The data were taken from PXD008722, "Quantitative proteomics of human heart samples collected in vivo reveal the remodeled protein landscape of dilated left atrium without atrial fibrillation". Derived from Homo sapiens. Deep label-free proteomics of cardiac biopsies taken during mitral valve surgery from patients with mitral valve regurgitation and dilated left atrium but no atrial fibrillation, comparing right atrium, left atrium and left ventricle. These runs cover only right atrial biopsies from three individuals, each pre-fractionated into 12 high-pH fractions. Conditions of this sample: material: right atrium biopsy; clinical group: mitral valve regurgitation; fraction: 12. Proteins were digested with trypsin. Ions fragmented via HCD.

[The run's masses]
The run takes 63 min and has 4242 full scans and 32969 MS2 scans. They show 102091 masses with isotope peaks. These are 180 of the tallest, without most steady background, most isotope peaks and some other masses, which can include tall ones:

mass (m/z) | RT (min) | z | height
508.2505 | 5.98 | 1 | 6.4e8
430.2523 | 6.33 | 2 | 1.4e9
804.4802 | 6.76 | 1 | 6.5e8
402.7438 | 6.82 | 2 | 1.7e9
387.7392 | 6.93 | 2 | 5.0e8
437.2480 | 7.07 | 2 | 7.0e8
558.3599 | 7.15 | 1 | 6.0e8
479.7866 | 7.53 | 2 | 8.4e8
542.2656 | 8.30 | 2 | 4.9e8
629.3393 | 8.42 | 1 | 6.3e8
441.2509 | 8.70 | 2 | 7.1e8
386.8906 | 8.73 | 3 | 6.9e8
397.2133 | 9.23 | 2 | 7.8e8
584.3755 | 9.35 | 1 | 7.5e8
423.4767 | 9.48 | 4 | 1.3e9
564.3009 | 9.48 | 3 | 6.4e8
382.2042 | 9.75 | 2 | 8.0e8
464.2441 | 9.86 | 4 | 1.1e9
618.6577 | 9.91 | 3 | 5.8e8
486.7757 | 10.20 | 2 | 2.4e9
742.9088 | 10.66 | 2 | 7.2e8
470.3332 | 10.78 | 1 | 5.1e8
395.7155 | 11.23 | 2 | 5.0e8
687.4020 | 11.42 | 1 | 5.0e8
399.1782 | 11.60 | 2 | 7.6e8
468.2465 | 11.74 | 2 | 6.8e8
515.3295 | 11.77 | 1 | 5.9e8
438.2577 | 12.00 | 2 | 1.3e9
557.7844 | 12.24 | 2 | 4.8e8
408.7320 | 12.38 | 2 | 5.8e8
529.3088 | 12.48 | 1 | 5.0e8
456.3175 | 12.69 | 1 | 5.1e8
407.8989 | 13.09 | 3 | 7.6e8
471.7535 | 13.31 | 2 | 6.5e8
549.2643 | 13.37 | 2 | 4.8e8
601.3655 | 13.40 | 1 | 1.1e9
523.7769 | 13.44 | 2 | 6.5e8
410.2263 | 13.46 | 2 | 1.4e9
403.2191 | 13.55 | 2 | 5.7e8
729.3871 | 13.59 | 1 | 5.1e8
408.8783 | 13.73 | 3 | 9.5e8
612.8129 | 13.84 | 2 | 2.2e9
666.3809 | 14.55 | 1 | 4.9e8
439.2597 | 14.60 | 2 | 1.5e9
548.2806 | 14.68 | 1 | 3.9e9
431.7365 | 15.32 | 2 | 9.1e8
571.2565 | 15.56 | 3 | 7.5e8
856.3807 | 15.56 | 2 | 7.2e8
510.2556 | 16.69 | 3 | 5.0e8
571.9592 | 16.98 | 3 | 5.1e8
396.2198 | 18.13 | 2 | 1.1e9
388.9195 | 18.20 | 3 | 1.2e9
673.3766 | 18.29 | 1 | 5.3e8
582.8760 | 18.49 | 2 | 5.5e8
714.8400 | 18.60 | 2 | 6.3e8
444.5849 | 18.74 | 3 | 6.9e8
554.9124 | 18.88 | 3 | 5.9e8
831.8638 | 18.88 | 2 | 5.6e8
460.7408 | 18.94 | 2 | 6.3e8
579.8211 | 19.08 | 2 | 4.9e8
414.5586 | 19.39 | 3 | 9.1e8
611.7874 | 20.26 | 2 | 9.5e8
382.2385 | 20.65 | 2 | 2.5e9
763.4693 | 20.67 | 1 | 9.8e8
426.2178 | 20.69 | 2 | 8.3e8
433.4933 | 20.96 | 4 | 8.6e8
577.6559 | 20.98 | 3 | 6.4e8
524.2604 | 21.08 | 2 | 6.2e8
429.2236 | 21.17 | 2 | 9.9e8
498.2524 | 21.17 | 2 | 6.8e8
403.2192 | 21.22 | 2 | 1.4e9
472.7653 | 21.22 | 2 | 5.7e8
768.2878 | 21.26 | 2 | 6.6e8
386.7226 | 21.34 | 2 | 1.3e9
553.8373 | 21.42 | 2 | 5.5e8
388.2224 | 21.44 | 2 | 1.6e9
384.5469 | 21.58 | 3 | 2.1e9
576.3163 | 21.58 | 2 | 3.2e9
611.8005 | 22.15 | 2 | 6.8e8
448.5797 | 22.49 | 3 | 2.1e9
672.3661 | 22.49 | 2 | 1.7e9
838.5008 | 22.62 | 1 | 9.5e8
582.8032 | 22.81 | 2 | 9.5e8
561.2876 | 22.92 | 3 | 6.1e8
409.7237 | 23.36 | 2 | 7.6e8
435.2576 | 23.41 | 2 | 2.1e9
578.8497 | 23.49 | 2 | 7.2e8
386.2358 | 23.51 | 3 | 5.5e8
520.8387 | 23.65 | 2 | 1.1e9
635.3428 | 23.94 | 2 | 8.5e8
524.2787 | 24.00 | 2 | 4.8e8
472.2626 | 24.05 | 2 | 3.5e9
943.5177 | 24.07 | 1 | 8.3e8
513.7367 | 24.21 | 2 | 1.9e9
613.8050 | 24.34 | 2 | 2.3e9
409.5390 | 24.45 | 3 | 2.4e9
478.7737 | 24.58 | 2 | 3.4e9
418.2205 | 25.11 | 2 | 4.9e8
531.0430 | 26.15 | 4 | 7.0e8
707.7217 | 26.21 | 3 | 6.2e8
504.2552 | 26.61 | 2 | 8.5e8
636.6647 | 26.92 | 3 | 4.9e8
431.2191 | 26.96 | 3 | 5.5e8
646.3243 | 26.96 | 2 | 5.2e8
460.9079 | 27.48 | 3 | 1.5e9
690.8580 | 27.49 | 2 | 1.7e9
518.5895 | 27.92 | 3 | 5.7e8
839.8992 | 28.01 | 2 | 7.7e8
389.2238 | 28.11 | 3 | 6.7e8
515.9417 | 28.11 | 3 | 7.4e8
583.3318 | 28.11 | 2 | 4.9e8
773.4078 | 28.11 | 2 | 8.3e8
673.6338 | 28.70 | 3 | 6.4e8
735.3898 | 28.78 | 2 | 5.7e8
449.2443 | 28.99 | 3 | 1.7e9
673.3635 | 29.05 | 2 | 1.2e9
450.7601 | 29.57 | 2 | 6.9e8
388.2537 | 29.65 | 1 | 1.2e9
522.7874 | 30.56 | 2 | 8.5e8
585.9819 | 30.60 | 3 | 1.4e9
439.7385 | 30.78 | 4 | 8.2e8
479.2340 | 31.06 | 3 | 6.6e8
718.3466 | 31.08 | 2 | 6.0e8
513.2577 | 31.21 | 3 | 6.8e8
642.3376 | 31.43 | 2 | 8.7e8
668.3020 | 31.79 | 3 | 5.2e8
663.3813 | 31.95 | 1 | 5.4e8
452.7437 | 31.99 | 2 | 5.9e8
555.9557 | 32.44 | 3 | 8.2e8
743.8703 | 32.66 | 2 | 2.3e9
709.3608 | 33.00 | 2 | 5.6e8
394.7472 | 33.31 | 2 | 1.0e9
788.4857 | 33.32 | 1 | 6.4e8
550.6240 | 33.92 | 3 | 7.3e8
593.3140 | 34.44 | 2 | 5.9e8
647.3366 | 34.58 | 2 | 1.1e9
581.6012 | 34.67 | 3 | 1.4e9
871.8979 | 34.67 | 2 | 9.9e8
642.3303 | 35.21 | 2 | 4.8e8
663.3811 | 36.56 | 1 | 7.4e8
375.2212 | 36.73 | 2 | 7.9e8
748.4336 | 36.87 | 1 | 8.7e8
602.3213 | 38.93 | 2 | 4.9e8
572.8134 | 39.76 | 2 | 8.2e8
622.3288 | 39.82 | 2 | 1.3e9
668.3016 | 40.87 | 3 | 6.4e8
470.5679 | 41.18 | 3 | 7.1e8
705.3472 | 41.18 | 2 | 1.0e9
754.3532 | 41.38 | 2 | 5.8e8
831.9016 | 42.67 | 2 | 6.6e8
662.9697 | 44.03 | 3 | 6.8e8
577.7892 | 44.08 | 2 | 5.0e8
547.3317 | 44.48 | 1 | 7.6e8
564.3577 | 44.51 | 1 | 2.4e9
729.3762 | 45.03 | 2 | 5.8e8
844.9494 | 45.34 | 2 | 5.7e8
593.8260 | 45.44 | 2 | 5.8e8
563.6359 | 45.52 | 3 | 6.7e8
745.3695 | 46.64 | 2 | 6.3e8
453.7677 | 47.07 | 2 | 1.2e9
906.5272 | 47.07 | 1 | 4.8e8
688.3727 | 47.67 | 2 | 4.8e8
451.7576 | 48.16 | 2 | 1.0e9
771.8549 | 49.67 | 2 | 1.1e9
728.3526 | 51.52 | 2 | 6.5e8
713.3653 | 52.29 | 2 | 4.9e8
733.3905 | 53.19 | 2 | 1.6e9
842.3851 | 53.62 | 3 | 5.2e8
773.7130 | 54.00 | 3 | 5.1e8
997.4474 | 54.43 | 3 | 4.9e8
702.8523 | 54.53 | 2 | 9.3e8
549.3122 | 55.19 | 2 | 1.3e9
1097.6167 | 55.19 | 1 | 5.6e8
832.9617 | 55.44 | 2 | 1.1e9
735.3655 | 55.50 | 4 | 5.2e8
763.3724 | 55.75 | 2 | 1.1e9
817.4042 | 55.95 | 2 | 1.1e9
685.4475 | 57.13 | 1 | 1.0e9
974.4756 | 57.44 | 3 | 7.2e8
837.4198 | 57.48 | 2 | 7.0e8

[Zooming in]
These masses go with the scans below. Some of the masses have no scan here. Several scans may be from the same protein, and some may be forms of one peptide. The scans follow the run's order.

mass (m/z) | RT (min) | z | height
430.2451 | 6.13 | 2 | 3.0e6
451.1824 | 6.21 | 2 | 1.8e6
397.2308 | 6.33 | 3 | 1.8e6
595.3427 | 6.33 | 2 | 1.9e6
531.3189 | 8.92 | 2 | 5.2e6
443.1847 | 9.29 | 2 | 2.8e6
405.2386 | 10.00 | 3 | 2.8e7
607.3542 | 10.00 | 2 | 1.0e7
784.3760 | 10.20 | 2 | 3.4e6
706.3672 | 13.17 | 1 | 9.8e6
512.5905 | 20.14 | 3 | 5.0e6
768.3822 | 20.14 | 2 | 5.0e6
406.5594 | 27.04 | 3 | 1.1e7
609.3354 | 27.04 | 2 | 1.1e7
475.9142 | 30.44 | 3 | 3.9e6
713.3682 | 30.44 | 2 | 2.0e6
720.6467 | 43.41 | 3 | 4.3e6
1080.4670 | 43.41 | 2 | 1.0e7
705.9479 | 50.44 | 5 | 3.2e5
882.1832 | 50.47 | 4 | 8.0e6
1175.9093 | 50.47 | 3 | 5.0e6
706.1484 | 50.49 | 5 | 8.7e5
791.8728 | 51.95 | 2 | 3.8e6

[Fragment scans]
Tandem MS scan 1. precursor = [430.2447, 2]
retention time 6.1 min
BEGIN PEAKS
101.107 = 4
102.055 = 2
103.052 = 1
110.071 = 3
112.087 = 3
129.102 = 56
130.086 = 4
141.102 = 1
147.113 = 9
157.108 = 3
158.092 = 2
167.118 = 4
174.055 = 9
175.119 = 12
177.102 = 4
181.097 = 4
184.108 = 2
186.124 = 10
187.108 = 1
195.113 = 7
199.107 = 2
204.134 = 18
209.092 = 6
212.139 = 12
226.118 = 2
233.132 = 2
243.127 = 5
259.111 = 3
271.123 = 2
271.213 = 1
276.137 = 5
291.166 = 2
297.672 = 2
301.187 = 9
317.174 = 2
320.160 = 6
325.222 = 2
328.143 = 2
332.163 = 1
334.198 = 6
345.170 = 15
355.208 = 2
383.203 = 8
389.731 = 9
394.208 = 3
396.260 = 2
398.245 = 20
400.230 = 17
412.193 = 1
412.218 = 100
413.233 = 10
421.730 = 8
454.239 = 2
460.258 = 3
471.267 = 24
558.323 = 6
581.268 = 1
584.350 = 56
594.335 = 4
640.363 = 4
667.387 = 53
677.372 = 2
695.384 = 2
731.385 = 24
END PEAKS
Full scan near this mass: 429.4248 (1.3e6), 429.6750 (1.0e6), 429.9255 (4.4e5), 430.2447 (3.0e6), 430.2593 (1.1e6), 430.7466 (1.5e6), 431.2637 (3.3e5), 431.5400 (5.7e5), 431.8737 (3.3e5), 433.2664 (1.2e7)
Fragment annotation:
- a1+, 101.107
- imm R-NH3, 112.087
- y1-H2O+, 157.108
- y1-NH3+, 158.092
- y1+, 175.119
- b2-CH4SO+, 212.139
- b2-NH3+, 259.111
- b2+, 276.137
- b3-CH4SO+, 325.222
- internal M(ox)IA, 332.163
- y3-NH3+, 383.203
- b4-CH4SO+, 396.260
- precursor-CH4SO++, 398.245
- y3+, 400.230
- precursor-NH3++, 421.730
- y4-NH3+, 454.239
- b4+, 460.258
- y4+, 471.267
- y5+, 584.350
- y6-CH4SO+, 667.387
- y6+, 731.385
Putative peptide: KM(ox)IAPQR
How sure: firm
Protein: Mitochondrial inner membrane m-AAA protease component paraplegin (SPG7, Q9UQ90)

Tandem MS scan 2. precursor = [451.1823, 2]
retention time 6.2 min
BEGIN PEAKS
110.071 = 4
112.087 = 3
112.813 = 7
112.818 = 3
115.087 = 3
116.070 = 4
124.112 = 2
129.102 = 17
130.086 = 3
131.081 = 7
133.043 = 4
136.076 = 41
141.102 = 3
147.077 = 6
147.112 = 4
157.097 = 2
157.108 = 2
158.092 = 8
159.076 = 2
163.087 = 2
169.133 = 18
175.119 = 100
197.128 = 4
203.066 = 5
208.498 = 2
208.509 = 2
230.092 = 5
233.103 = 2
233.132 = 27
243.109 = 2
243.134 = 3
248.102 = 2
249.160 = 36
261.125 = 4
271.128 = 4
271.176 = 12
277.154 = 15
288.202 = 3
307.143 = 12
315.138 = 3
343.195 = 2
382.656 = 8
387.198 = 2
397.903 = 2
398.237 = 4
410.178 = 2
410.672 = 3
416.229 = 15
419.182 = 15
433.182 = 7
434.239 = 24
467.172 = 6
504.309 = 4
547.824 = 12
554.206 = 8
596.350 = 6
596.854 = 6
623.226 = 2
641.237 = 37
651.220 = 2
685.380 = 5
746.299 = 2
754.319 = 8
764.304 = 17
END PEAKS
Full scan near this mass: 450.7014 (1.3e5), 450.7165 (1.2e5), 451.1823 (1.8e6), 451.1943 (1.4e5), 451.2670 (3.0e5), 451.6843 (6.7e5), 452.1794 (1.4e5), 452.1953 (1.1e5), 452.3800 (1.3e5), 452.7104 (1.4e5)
Fragment annotation:
- y1-H2O+, 129.102
- y1-NH3+, 130.086
- imm C(cam), 133.043
- y1+, 147.112
- b2-CH4SO+, 197.128
- a2+, 233.132
- b2+, 261.125
- y2+, 307.143
- precursor-CH4SO++, 419.182
- y3+, 467.172
- y4+, 554.206
- y5-H2O+, 623.226
- y5+, 641.237
- y6+, 754.319
Putative peptide: M(ox)LSSC(cam)C(cam)K
How sure: firm
Protein: Syntaxin-binding protein 1 (STXBP1, P61764)

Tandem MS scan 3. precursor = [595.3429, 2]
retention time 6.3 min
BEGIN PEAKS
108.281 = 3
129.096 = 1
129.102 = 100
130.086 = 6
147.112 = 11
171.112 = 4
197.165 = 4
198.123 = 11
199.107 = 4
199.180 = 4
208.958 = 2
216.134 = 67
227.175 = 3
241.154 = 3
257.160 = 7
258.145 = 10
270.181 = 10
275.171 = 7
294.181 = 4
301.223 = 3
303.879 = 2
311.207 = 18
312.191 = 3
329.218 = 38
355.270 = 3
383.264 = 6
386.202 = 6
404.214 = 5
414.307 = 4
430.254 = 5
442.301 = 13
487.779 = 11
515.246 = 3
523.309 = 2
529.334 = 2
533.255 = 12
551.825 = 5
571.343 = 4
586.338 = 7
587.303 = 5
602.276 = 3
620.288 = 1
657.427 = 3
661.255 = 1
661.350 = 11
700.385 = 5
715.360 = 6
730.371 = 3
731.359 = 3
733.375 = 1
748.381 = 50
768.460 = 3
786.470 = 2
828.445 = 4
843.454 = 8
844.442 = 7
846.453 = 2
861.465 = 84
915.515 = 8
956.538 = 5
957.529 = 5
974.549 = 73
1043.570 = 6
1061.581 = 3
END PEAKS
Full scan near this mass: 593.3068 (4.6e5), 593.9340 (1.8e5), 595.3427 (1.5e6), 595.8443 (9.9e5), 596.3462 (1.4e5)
Fragment annotation:
- y1-H2O+, 129.102
- y1-NH3+, 130.086
- y1+, 147.112
- b2-H2O+, 198.123
- b2-NH3+, 199.107
- internal IL-CO, 199.180
- b2+, 216.134
- internal IL, 227.175
- y2-H2O+, 257.160
- y2-NH3+, 258.145
- y2+, 275.171
- a3+, 301.223
- b3-H2O+, 311.207
- b3-NH3+, 312.191
- b3+, 329.218
- internal KIL, 355.270
- y3-H2O+, 386.202
- y3+, 404.214
- a4+, 414.307
- b4+, 442.301
- y8++, 487.779
- y4-H2O+, 515.246
- b5+, 529.334
- y4+, 533.255
- y9++, 551.825
- precursor-H2O++, 586.338
- b6+, 657.427
- y5+, 661.350
- y6-H2O+, 730.371
- y6-NH3+, 731.359
- y6+, 748.381
- b7-H2O+, 768.460
- b7+, 786.470
- y7-H2O+, 843.454
- y7-NH3+, 844.442
- y7+, 861.465
- b8+, 915.515
- y8-H2O+, 956.538
- y8-NH3+, 957.529
- y8+, 974.549
- b9+, 1043.570
Putative peptide: SKILSKEEQK
How sure: firm
Protein: Mitochondrial inner membrane m-AAA protease component paraplegin (SPG7, Q9UQ90)

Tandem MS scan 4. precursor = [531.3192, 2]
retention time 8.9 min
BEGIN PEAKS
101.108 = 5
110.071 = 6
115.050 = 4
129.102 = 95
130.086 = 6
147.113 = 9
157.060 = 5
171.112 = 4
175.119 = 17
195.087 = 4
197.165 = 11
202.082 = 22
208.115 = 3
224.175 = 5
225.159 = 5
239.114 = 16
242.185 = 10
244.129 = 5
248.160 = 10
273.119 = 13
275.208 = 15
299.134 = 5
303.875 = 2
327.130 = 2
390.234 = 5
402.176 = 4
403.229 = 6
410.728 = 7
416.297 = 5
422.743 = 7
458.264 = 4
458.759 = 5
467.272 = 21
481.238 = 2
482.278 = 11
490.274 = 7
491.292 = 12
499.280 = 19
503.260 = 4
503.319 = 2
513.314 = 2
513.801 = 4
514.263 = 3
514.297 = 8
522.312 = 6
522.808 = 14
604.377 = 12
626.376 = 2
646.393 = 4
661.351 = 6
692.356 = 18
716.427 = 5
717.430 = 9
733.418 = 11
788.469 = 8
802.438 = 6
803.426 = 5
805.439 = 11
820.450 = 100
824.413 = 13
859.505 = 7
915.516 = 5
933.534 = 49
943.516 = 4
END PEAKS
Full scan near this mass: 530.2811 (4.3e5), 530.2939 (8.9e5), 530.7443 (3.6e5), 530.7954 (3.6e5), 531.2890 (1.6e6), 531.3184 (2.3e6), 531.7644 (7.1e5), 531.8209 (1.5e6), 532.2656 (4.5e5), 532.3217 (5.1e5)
Fragment annotation:
- a1+, 101.108
- y1-H2O+, 129.102
- y1-NH3+, 130.086
- y1+, 147.113
- b2-H2O+, 224.175
- b2-NH3+, 225.159
- b2+, 242.185
- y7++, 410.728
- b4+, 458.264
- y8-NH3++, 458.759
- y8++, 467.272
- y4+, 491.292
- precursor-H2O++, 522.312
- precursor-NH3++, 522.808
- y5+, 604.377
- y6+, 733.418
- y7-H2O+, 802.438
- y7-NH3+, 803.426
- y7+, 820.450
- b8+, 915.516
- y8+, 933.534
Putative peptide: KLSELTSRK
How sure: firm
Protein: LIM and senescent cell antigen-like-containing domain protein 2 (LIMS2, Q7Z4I7)

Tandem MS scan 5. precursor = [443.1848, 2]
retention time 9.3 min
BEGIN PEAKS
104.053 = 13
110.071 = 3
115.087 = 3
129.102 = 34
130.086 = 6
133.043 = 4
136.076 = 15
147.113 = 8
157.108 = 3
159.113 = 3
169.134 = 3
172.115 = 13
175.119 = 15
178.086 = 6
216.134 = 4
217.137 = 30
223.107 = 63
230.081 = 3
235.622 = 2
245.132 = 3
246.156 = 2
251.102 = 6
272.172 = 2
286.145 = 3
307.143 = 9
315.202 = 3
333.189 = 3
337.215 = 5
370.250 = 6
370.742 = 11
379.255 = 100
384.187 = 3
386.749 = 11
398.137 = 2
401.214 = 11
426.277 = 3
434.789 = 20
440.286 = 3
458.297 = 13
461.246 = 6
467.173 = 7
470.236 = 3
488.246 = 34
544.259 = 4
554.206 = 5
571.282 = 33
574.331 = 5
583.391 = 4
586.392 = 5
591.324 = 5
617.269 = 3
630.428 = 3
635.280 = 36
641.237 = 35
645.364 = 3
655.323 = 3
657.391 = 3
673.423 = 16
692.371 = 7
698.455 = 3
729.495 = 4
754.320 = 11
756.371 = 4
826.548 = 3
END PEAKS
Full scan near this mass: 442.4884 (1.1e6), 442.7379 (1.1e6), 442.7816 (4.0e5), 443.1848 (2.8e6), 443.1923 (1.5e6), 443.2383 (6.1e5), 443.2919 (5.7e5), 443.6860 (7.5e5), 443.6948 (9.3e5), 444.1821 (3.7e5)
Relative to scan 2, the neutral mass is about 16.00 Da lighter. Recurring here: scan 2's y1+, y2+, y3+, y4+, y5+ and y6+. Shifted by that mass: that scan's b2+ to 245.132.
Fragment annotation:
- imm M, 104.053
- y1-H2O+, 129.102
- y1-NH3+, 130.086
- imm C(cam), 133.043
- y1+, 147.113
- a2+, 217.137
- b2+, 245.132
- y2+, 307.143
- y3+, 467.173
- y4+, 554.206
- y5+, 641.237
- y6+, 754.320
Putative peptide: MLSSC(cam)C(cam)K
How sure: firm
Protein: Syntaxin-binding protein 1 (STXBP1, P61764)

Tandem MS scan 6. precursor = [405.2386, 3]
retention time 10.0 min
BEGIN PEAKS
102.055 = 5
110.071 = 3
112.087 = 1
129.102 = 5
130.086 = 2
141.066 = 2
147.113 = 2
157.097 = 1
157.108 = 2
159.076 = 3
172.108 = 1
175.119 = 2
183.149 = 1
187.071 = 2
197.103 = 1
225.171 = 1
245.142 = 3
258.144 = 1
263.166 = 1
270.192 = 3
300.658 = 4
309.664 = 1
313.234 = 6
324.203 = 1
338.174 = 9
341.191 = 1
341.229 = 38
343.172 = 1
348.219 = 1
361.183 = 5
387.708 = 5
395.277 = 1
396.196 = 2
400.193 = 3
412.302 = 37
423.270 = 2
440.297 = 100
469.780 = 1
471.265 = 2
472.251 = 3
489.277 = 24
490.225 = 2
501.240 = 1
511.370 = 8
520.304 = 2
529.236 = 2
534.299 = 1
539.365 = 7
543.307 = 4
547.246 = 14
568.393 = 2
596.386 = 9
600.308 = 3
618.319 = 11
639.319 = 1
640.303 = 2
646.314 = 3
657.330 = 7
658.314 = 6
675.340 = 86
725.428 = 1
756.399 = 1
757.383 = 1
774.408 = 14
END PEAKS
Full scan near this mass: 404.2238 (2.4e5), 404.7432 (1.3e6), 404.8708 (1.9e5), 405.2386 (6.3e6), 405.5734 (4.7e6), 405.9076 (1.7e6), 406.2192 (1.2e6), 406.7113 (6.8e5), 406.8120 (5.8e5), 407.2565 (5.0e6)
Fragment annotation:
- imm E, 102.055
- imm R-NH3, 112.087
- y1-H2O+, 129.102
- y1-NH3+, 130.086
- y1+, 147.113
- internal VG, 157.097
- internal GE-CO, 159.076
- internal GE, 187.071
- y4++, 245.142
- y2-H2O+, 258.144
- b2+, 270.192
- y5-H2O++, 300.658
- y5++, 309.664
- a3+, 313.234
- b3-NH3+, 324.203
- y6++, 338.174
- b3+, 341.229
- internal EGR, 343.172
- y7++, 387.708
- internal GEGR, 400.193
- a4+, 412.302
- b4-NH3+, 423.270
- b4+, 440.297
- b9++, 469.780
- y4-H2O+, 471.265
- y4-NH3+, 472.251
- y4+, 489.277
- a5+, 511.370
- b10++, 534.299
- b5+, 539.365
- a6+, 568.393
- b6+, 596.386
- y5-H2O+, 600.308
- y5+, 618.319
- y6-H2O+, 657.330
- y6-NH3+, 658.314
- y6+, 675.340
- b7+, 725.428
- y7-H2O+, 756.399
- y7-NH3+, 757.383
- y7+, 774.408
Putative peptide: RIAVVGEGREK
How sure: firm
Protein: WD repeat-containing protein 1 (WDR1, O75083)

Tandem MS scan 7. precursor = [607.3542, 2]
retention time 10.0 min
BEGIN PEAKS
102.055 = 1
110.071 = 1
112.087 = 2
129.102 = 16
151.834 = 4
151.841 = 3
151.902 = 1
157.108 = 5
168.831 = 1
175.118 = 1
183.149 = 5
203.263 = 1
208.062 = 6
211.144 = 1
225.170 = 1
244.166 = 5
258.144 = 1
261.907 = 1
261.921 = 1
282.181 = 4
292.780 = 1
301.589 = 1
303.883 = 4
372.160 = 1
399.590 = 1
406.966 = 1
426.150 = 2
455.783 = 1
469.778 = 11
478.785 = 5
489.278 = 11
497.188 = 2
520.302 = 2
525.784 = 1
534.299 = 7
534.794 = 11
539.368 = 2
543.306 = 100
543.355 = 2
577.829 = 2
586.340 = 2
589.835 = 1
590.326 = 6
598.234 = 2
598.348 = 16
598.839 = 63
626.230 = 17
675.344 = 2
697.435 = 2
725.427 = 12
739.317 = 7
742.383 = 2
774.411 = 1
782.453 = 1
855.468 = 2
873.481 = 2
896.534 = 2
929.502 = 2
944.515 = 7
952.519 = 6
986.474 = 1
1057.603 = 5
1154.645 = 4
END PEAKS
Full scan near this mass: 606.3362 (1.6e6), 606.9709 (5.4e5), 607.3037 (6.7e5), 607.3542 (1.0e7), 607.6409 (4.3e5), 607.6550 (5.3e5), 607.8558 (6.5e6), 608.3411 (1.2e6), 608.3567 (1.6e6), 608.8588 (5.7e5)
Same neutral mass as scan 6, in a different charge state and at about the same time. Shared peaks include scan 6's b5+, b7+, b9++, b10++, y4+, y6+ and y7+.
Fragment annotation:
- imm E, 102.055
- imm R-NH3, 112.087
- y1-H2O+, 129.102
- y2-H2O+, 258.144
- b9++, 469.778
- y4+, 489.278
- y10-H2O++, 520.302
- b10-NH3++, 525.784
- b10++, 534.299
- b5+, 539.368
- precursor-H2O++, 598.348
- precursor-NH3++, 598.839
- y6+, 675.344
- a7+, 697.435
- b7+, 725.427
- y7+, 774.411
- b8+, 782.453
- y8-H2O+, 855.468
- y8+, 873.481
- y9+, 944.515
- y10+, 1057.603
Putative peptide: RIAVVGEGREK
How sure: firm
Protein: WD repeat-containing protein 1 (WDR1, O75083)

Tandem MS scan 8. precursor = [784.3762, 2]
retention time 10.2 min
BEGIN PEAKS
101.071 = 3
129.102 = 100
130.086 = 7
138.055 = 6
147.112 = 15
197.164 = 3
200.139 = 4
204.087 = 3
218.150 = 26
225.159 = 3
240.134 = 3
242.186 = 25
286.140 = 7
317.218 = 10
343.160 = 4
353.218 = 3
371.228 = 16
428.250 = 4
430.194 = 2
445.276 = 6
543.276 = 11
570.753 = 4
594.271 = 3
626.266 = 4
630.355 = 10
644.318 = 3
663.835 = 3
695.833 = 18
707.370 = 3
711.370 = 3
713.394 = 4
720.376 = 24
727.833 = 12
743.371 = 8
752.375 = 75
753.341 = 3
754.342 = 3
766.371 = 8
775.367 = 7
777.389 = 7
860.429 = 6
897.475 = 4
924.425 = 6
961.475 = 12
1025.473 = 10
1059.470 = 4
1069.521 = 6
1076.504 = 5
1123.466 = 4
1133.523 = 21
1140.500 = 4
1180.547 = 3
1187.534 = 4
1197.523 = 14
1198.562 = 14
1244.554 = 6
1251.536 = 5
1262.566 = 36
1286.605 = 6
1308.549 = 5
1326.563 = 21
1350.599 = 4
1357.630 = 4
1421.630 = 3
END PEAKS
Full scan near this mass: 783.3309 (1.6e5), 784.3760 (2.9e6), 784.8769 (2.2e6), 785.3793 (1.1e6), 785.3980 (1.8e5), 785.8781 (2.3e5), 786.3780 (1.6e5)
Fragment annotation:
- imm Q, 101.071
- y1-H2O+, 129.102
- y1-NH3+, 130.086
- y1+, 147.112
- y2-H2O+, 200.139
- y2+, 218.150
- b2-NH3+, 225.159
- b2+, 242.186
- y3+, 317.218
- b3-H2O+, 353.218
- b3+, 371.228
- b4+, 428.250
- internal KEGD, 430.194
- y4+, 445.276
- b5+, 543.276
- y10++, 570.753
- b11++, 626.266
- y6+, 630.355
- b6+, 644.318
- y13-CH4SO++, 695.833
- y7-CH4SO+, 713.394
- y13++, 727.833
- precursor-CH4SO++, 752.375
- precursor-H2O++, 775.367
- y7+, 777.389
- y8-CH4SO+, 860.429
- y8+, 924.425
- y9-CH4SO+, 961.475
- y9+, 1025.473
- b10-CH4SO+, 1059.470
- y10-CH4SO+, 1076.504
- b10+, 1123.466
- y11-CH4SO+, 1133.523
- y10+, 1140.500
- b11-CH4SO+, 1187.534
- y11+, 1197.523
- b11+, 1251.536
- y12-CH4SO+, 1262.566
- b12-CH4SO+, 1286.605
- y12-H2O+, 1308.549
- y12+, 1326.563
- b12+, 1350.599
- b13-CH4SO+, 1357.630
- b13+, 1421.630
Putative peptide: LKEGDTM(ox)M(ox)GQQVAK
How sure: firm
Protein: Prostaglandin reductase 1 (PTGR1, Q14914)

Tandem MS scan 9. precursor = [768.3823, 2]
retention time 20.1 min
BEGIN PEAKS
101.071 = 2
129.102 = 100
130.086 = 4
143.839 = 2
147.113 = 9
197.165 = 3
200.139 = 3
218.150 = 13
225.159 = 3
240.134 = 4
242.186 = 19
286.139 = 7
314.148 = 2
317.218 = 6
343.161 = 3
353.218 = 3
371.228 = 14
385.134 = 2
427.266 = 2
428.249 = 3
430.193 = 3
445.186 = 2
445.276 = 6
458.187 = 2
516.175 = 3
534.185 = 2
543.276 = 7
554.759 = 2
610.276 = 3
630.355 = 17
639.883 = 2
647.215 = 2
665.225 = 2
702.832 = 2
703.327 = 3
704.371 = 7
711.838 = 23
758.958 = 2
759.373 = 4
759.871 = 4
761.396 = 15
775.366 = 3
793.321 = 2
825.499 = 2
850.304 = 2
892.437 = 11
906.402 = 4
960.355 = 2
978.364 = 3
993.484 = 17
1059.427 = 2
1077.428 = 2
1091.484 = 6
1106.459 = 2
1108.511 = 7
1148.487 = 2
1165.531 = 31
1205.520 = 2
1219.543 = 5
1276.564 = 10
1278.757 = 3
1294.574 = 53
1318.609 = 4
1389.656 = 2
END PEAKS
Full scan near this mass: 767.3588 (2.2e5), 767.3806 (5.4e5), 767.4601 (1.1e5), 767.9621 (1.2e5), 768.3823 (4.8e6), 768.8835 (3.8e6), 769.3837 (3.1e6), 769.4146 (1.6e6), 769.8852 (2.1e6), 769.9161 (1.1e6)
Against scan 8, the neutral mass is about 31.99 Da lighter. Recurring here: that scan's b3+, b4+, b5+, y1+, y2+, y3+, y4+ and y6+. Shifted by that mass, divided by the ion's charge: that scan's b10+ to 1091.484, b11+ to 1219.543, b11++ to 610.276, b12+ to 1318.609, b13+ to 1389.656.
Fragment annotation:
- imm Q, 101.071
- y1-H2O+, 129.102
- y1-NH3+, 130.086
- y1+, 147.113
- y2-H2O+, 200.139
- y2+, 218.150
- b2-NH3+, 225.159
- b2+, 242.186
- internal GQQ, 314.148
- y3+, 317.218
- b3-H2O+, 353.218
- b3+, 371.228
- y4-H2O+, 427.266
- b4+, 428.249
- internal KEGD, 430.193
- internal MGQQ, 445.186
- y4+, 445.276
- b5+, 543.276
- y10++, 554.759
- b11++, 610.276
- y6+, 630.355
- y13-H2O++, 702.832
- y13-NH3++, 703.327
- y13++, 711.838
- precursor-H2O++, 759.373
- precursor-NH3++, 759.871
- y7+, 761.396
- b7+, 775.366
- y8+, 892.437
- b8+, 906.402
- y9+, 993.484
- b10+, 1091.484
- y10+, 1108.511
- y11+, 1165.531
- b11+, 1219.543
- y12-H2O+, 1276.564
- y12+, 1294.574
- b12+, 1318.609
- b13+, 1389.656
Putative peptide: LKEGDTMMGQQVAK
How sure: firm
Protein: Prostaglandin reductase 1 (PTGR1, Q14914)

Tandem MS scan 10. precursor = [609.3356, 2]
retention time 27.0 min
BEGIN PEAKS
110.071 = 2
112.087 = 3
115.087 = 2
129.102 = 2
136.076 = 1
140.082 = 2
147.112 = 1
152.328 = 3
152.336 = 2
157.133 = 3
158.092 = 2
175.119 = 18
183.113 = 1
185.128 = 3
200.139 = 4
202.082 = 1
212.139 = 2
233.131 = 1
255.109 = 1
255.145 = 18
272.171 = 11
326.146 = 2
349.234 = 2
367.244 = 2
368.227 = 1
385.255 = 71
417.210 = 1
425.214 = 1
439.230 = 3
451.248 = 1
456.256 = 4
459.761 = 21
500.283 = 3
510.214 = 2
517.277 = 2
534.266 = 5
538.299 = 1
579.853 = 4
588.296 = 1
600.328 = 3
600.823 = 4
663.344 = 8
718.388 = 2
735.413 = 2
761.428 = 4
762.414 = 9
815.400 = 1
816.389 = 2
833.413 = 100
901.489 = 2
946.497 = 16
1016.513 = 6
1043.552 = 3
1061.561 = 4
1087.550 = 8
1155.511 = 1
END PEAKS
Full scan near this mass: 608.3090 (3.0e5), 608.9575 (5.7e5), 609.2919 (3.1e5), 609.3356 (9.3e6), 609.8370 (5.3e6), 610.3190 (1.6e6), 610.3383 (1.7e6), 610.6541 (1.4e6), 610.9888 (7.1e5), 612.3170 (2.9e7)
Fragment annotation:
- imm R-NH3, 112.087
- imm Y, 136.076
- a2+, 157.133
- y1-NH3+, 158.092
- y1+, 175.119
- b2+, 185.128
- y2-NH3+, 255.145
- y2+, 272.171
- y3-H2O+, 367.244
- y3-NH3+, 368.227
- y3+, 385.255
- b7++, 417.210
- b4-NH3+, 439.230
- y7-NH3++, 451.248
- b4+, 456.256
- y7++, 459.761
- y4+, 500.283
- y8++, 517.277
- internal DRVY, 534.266
- b5-NH3+, 538.299
- precursor-H2O++, 600.328
- precursor-NH3++, 600.823
- y5+, 663.344
- b6+, 718.388
- y6+, 762.414
- b7-H2O+, 815.400
- b7-NH3+, 816.389
- b7+, 833.413
- y7-NH3+, 901.489
- b8+, 946.497
- y8-NH3+, 1016.513
- b9+, 1043.552
- y9-NH3+, 1087.550
Putative peptide: IADRVYDIPR
How sure: firm
Protein: Arginine-hydroxylase NDUFAF5, mitochondrial (NDUFAF5, Q5TEU4)

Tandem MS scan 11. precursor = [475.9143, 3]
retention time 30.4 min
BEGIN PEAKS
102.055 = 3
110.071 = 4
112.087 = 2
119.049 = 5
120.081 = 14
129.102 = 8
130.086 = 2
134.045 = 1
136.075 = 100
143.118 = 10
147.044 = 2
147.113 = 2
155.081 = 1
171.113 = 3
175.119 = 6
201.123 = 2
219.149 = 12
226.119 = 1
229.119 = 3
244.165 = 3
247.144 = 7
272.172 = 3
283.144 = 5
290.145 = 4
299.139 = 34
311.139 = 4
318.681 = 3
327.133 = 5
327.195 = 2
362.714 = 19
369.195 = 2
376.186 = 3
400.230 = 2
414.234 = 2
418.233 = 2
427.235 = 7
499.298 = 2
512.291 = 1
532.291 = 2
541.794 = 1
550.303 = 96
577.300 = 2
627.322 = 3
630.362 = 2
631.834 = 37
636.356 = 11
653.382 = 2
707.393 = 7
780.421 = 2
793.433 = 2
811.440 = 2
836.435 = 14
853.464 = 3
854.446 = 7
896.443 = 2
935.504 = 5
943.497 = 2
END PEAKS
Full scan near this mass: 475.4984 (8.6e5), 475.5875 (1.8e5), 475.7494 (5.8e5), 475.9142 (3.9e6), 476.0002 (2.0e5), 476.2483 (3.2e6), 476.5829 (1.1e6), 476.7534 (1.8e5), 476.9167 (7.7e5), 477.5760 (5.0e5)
Fragment annotation:
- imm E, 102.055
- imm R-NH3, 112.087
- imm F, 120.081
- imm Y, 136.075
- y1+, 175.119
- internal VE-CO, 201.123
- internal FV-CO, 219.149
- internal QP, 226.119
- internal VE, 229.119
- internal FV, 247.144
- y2+, 272.172
- internal YF-CO, 283.144
- a2+, 299.139
- internal YF, 311.139
- y5-NH3++, 318.681
- b2+, 327.133
- y5++, 327.195
- y6++, 362.714
- internal FVE, 376.186
- y3+, 400.230
- y7-H2O++, 418.233
- y7++, 427.235
- y9-NH3++, 541.794
- y9++, 550.303
- y10++, 631.834
- y5-NH3+, 636.356
- y5+, 653.382
- y6-NH3+, 707.393
- y7-NH3+, 836.435
- y7+, 853.464
- y8-NH3+, 935.504
Putative peptide: YYFVEAPRQPR
How sure: firm
Protein: Proline-rich basic protein 1 (PROB1, E7EW31)

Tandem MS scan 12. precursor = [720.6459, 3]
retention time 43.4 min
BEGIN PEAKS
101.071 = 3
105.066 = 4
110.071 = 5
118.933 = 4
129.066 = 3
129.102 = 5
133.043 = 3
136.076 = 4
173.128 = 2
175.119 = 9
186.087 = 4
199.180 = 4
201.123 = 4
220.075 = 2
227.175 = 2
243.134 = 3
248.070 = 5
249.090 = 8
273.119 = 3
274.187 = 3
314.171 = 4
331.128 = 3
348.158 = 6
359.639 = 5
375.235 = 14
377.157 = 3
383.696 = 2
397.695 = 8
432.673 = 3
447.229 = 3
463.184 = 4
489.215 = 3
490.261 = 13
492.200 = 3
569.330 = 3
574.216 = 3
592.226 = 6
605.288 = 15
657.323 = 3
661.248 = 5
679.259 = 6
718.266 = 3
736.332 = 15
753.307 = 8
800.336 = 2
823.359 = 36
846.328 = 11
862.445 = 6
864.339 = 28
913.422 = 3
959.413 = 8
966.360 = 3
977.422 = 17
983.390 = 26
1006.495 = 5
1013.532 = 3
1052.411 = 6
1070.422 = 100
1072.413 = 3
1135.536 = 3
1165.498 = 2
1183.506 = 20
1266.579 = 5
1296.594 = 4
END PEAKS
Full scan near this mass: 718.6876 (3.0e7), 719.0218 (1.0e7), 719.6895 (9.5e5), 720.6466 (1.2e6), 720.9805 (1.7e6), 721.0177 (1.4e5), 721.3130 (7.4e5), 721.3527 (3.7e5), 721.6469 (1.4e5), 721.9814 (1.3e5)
Fragment annotation:
- imm Q, 101.071
- imm C(cam), 133.043
- internal TV-CO, 173.128
- y1+, 175.119
- internal GQ, 186.087
- internal LI-CO, 199.180
- internal TV, 201.123
- internal SC(cam)-CO, 220.075
- internal LI, 227.175
- internal SC(cam), 248.070
- b2+, 249.090
- internal SGQ, 273.119
- y2+, 274.187
- b3+, 348.158
- y3+, 375.235
- b4+, 463.184
- y4+, 490.261
- y8++, 492.200
- b5-H2O+, 574.216
- b5+, 592.226
- y5+, 605.288
- b6-H2O+, 661.248
- b6+, 679.259
- b7-H2O+, 718.266
- y6+, 736.332
- b8-CH4SO+, 800.336
- y7+, 823.359
- b8-H2O+, 846.328
- b8+, 864.339
- b9-CH4SO+, 913.422
- b9-H2O+, 959.413
- y8-NH3+, 966.360
- b9+, 977.422
- y8+, 983.390
- y9-H2O+, 1052.411
- y9+, 1070.422
- y10-H2O+, 1165.498
- y10+, 1183.506
- y11+, 1296.594
Putative peptide: M(ox)TVDESGQLISC(cam)SMDDTVR
How sure: firm
Protein: WD repeat-containing protein 1 (WDR1, O75083)

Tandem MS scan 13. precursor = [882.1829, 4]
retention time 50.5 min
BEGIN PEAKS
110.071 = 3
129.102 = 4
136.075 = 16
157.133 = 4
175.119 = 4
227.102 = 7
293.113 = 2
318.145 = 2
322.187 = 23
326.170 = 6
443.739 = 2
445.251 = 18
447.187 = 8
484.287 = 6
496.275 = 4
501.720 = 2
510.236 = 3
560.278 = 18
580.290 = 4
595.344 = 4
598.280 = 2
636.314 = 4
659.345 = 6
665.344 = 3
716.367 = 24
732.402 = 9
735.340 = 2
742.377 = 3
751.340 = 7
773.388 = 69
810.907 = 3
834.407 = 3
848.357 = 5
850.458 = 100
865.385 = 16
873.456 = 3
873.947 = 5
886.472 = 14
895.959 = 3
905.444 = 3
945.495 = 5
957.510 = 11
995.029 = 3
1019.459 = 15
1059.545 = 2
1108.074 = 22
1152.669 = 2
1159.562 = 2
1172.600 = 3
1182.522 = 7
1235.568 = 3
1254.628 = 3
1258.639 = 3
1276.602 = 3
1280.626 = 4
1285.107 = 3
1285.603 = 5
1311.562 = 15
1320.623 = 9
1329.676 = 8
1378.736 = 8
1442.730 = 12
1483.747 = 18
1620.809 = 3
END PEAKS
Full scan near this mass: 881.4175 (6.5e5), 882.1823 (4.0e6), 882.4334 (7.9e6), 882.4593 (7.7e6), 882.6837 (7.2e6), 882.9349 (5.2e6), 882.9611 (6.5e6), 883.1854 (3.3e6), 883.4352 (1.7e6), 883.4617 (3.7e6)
Fragment annotation:
- imm H, 110.071
- imm Y, 136.075
- y1+, 175.119
- internal EP, 227.102
- internal YE, 293.113
- internal PGY, 318.145
- internal PEV, 326.170
- y9++, 443.739
- y4+, 445.251
- internal PGYE, 447.187
- internal PEVVA, 496.275
- b9-NH3++, 501.720
- b9++, 510.236
- y5+, 560.278
- internal PEVVAV, 595.344
- b5+, 636.314
- y6+, 659.345
- y14++, 665.344
- y7+, 716.367
- y16++, 742.377
- b6+, 751.340
- y8+, 773.388
- y17++, 810.907
- b7-NH3+, 848.357
- b7+, 865.385
- y9+, 886.472
- y19++, 895.959
- y20++, 945.495
- y10+, 957.510
- y21++, 995.029
- b9+, 1019.459
- y22++, 1059.545
- y23++, 1108.074
- y24++, 1172.600
- b10+, 1182.522
- b23++, 1235.568
- b24++, 1285.107
- b24++ isotope, 1285.603
- b11+, 1311.562
- b25++, 1320.623
- y14+, 1329.676
- y16+, 1483.747
- y17+, 1620.809
Putative peptide: KC(cam)FSIDNPGYEPEVVAVHPGGDTVAIGGVDGNVR
How sure: firm
Protein: WD repeat-containing protein 1 (WDR1, O75083)

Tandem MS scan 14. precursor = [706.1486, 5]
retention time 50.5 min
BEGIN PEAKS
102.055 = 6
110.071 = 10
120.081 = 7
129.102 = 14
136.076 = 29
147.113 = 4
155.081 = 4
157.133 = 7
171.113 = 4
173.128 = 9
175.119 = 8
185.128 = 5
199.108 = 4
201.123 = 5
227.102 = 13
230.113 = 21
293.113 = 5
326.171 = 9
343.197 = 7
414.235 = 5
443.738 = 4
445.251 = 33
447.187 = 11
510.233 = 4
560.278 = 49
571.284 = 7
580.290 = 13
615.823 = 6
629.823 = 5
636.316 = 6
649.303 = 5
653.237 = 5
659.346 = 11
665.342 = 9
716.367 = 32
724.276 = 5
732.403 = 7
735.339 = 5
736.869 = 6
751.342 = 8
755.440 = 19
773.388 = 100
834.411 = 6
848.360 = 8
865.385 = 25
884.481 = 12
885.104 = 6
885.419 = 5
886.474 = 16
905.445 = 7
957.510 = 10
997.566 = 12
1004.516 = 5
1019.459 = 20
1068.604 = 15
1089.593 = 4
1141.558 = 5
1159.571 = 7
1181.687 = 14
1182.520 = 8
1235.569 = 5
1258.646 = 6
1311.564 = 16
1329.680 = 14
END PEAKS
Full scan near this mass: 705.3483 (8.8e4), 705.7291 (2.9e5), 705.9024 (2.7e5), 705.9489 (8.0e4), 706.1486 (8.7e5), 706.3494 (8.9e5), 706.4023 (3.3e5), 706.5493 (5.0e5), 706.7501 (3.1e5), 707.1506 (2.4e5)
Fragment annotation:
- imm E, 102.055
- imm H, 110.071
- imm F, 120.081
- imm Y, 136.076
- internal PG, 155.081
- internal AI-CO, 157.133
- internal VA, 171.113
- internal SI-CO, 173.128
- y1+, 175.119
- internal AI, 185.128
- internal EP-CO, 199.108
- internal SI, 201.123
- internal EP, 227.102
- internal YE, 293.113
- internal PEV, 326.171
- y9++, 443.738
- y4+, 445.251
- internal PGYE, 447.187
- b9++, 510.233
- y5+, 560.278
- b5+, 636.316
- y6+, 659.346
- y14++, 665.342
- y7+, 716.367
- b6+, 751.342
- y8+, 773.388
- b7-NH3+, 848.360
- b7+, 865.385
- y9+, 886.474
- y10+, 957.510
- b9+, 1019.459
- b10+, 1182.520
- b23++, 1235.569
- b11+, 1311.564
- y14+, 1329.680
Putative peptide: KC(cam)FSIDNPGYEPEVVAVHPGGDTVAIGGVDGNVR via the M+1 peak
How sure: good
Protein: WD repeat-containing protein 1 (WDR1, O75083)

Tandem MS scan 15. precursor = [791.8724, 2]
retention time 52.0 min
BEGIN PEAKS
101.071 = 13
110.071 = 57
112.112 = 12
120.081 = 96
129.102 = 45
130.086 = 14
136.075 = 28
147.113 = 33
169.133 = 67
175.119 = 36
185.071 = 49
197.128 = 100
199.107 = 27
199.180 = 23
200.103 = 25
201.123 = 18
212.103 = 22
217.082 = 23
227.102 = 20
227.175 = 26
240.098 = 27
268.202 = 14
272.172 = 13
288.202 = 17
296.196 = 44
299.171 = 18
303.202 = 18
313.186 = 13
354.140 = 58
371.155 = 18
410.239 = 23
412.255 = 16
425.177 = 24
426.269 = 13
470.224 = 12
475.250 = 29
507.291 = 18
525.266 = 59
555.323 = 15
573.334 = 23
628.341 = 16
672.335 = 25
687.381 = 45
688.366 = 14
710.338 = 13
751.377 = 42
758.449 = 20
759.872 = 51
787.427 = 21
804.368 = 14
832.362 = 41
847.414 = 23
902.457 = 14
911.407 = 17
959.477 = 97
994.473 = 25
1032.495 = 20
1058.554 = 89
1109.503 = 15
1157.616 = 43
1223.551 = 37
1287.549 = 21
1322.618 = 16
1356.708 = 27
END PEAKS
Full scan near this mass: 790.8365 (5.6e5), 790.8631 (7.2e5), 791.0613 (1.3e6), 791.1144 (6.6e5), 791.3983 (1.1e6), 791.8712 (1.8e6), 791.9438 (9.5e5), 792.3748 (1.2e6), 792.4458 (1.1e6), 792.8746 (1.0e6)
Fragment annotation: no assignments
Putative peptide: no reliable match

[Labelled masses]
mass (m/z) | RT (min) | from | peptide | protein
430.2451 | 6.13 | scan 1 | KM(ox)IAPQR | SPG7
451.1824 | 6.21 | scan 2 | M(ox)LSSC(cam)C(cam)K | STXBP1
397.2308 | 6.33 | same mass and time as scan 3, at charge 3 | SKILSKEEQK | SPG7
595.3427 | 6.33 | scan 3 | SKILSKEEQK | SPG7
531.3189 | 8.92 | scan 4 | KLSELTSRK | LIMS2
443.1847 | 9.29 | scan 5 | MLSSC(cam)C(cam)K | STXBP1
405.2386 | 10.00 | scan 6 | RIAVVGEGREK | WDR1
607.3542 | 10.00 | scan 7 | RIAVVGEGREK | WDR1
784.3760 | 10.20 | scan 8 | LKEGDTM(ox)M(ox)GQQVAK | PTGR1
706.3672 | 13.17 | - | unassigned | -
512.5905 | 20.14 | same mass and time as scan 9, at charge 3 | LKEGDTMMGQQVAK | PTGR1
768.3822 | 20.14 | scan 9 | LKEGDTMMGQQVAK | PTGR1
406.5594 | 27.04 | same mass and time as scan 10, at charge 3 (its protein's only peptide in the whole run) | IADRVYDIPR | NDUFAF5 (rests on one peptide)
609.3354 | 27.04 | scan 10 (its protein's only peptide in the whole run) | IADRVYDIPR | NDUFAF5 (rests on one peptide)
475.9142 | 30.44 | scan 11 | YYFVEAPRQPR | PROB1
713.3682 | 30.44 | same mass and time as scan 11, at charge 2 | YYFVEAPRQPR | PROB1
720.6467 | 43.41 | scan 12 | M(ox)TVDESGQLISC(cam)SMDDTVR | WDR1
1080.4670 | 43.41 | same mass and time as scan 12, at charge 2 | M(ox)TVDESGQLISC(cam)SMDDTVR | WDR1
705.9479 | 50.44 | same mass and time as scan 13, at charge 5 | KC(cam)FSIDNPGYEPEVVAVHPGGDTVAIGGVDGNVR | WDR1
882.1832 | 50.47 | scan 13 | KC(cam)FSIDNPGYEPEVVAVHPGGDTVAIGGVDGNVR | WDR1
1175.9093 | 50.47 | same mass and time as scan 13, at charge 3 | KC(cam)FSIDNPGYEPEVVAVHPGGDTVAIGGVDGNVR | WDR1
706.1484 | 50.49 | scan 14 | KC(cam)FSIDNPGYEPEVVAVHPGGDTVAIGGVDGNVR via the M+1 peak | WDR1
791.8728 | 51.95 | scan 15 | unassigned | -

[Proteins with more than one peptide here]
- Scans 1 and 3: 2 peptides of Mitochondrial inner membrane m-AAA protease component paraplegin (SPG7, Q9UQ90). These scans cover residues 560-569 and 756-762 of its 795 residues.
- Scans 6, 7, 12, 13 and 14: 3 peptides of WD repeat-containing protein 1 (WDR1, O75083). These scans cover residues 116-126, 371-389 and 437-470 of its 606 residues.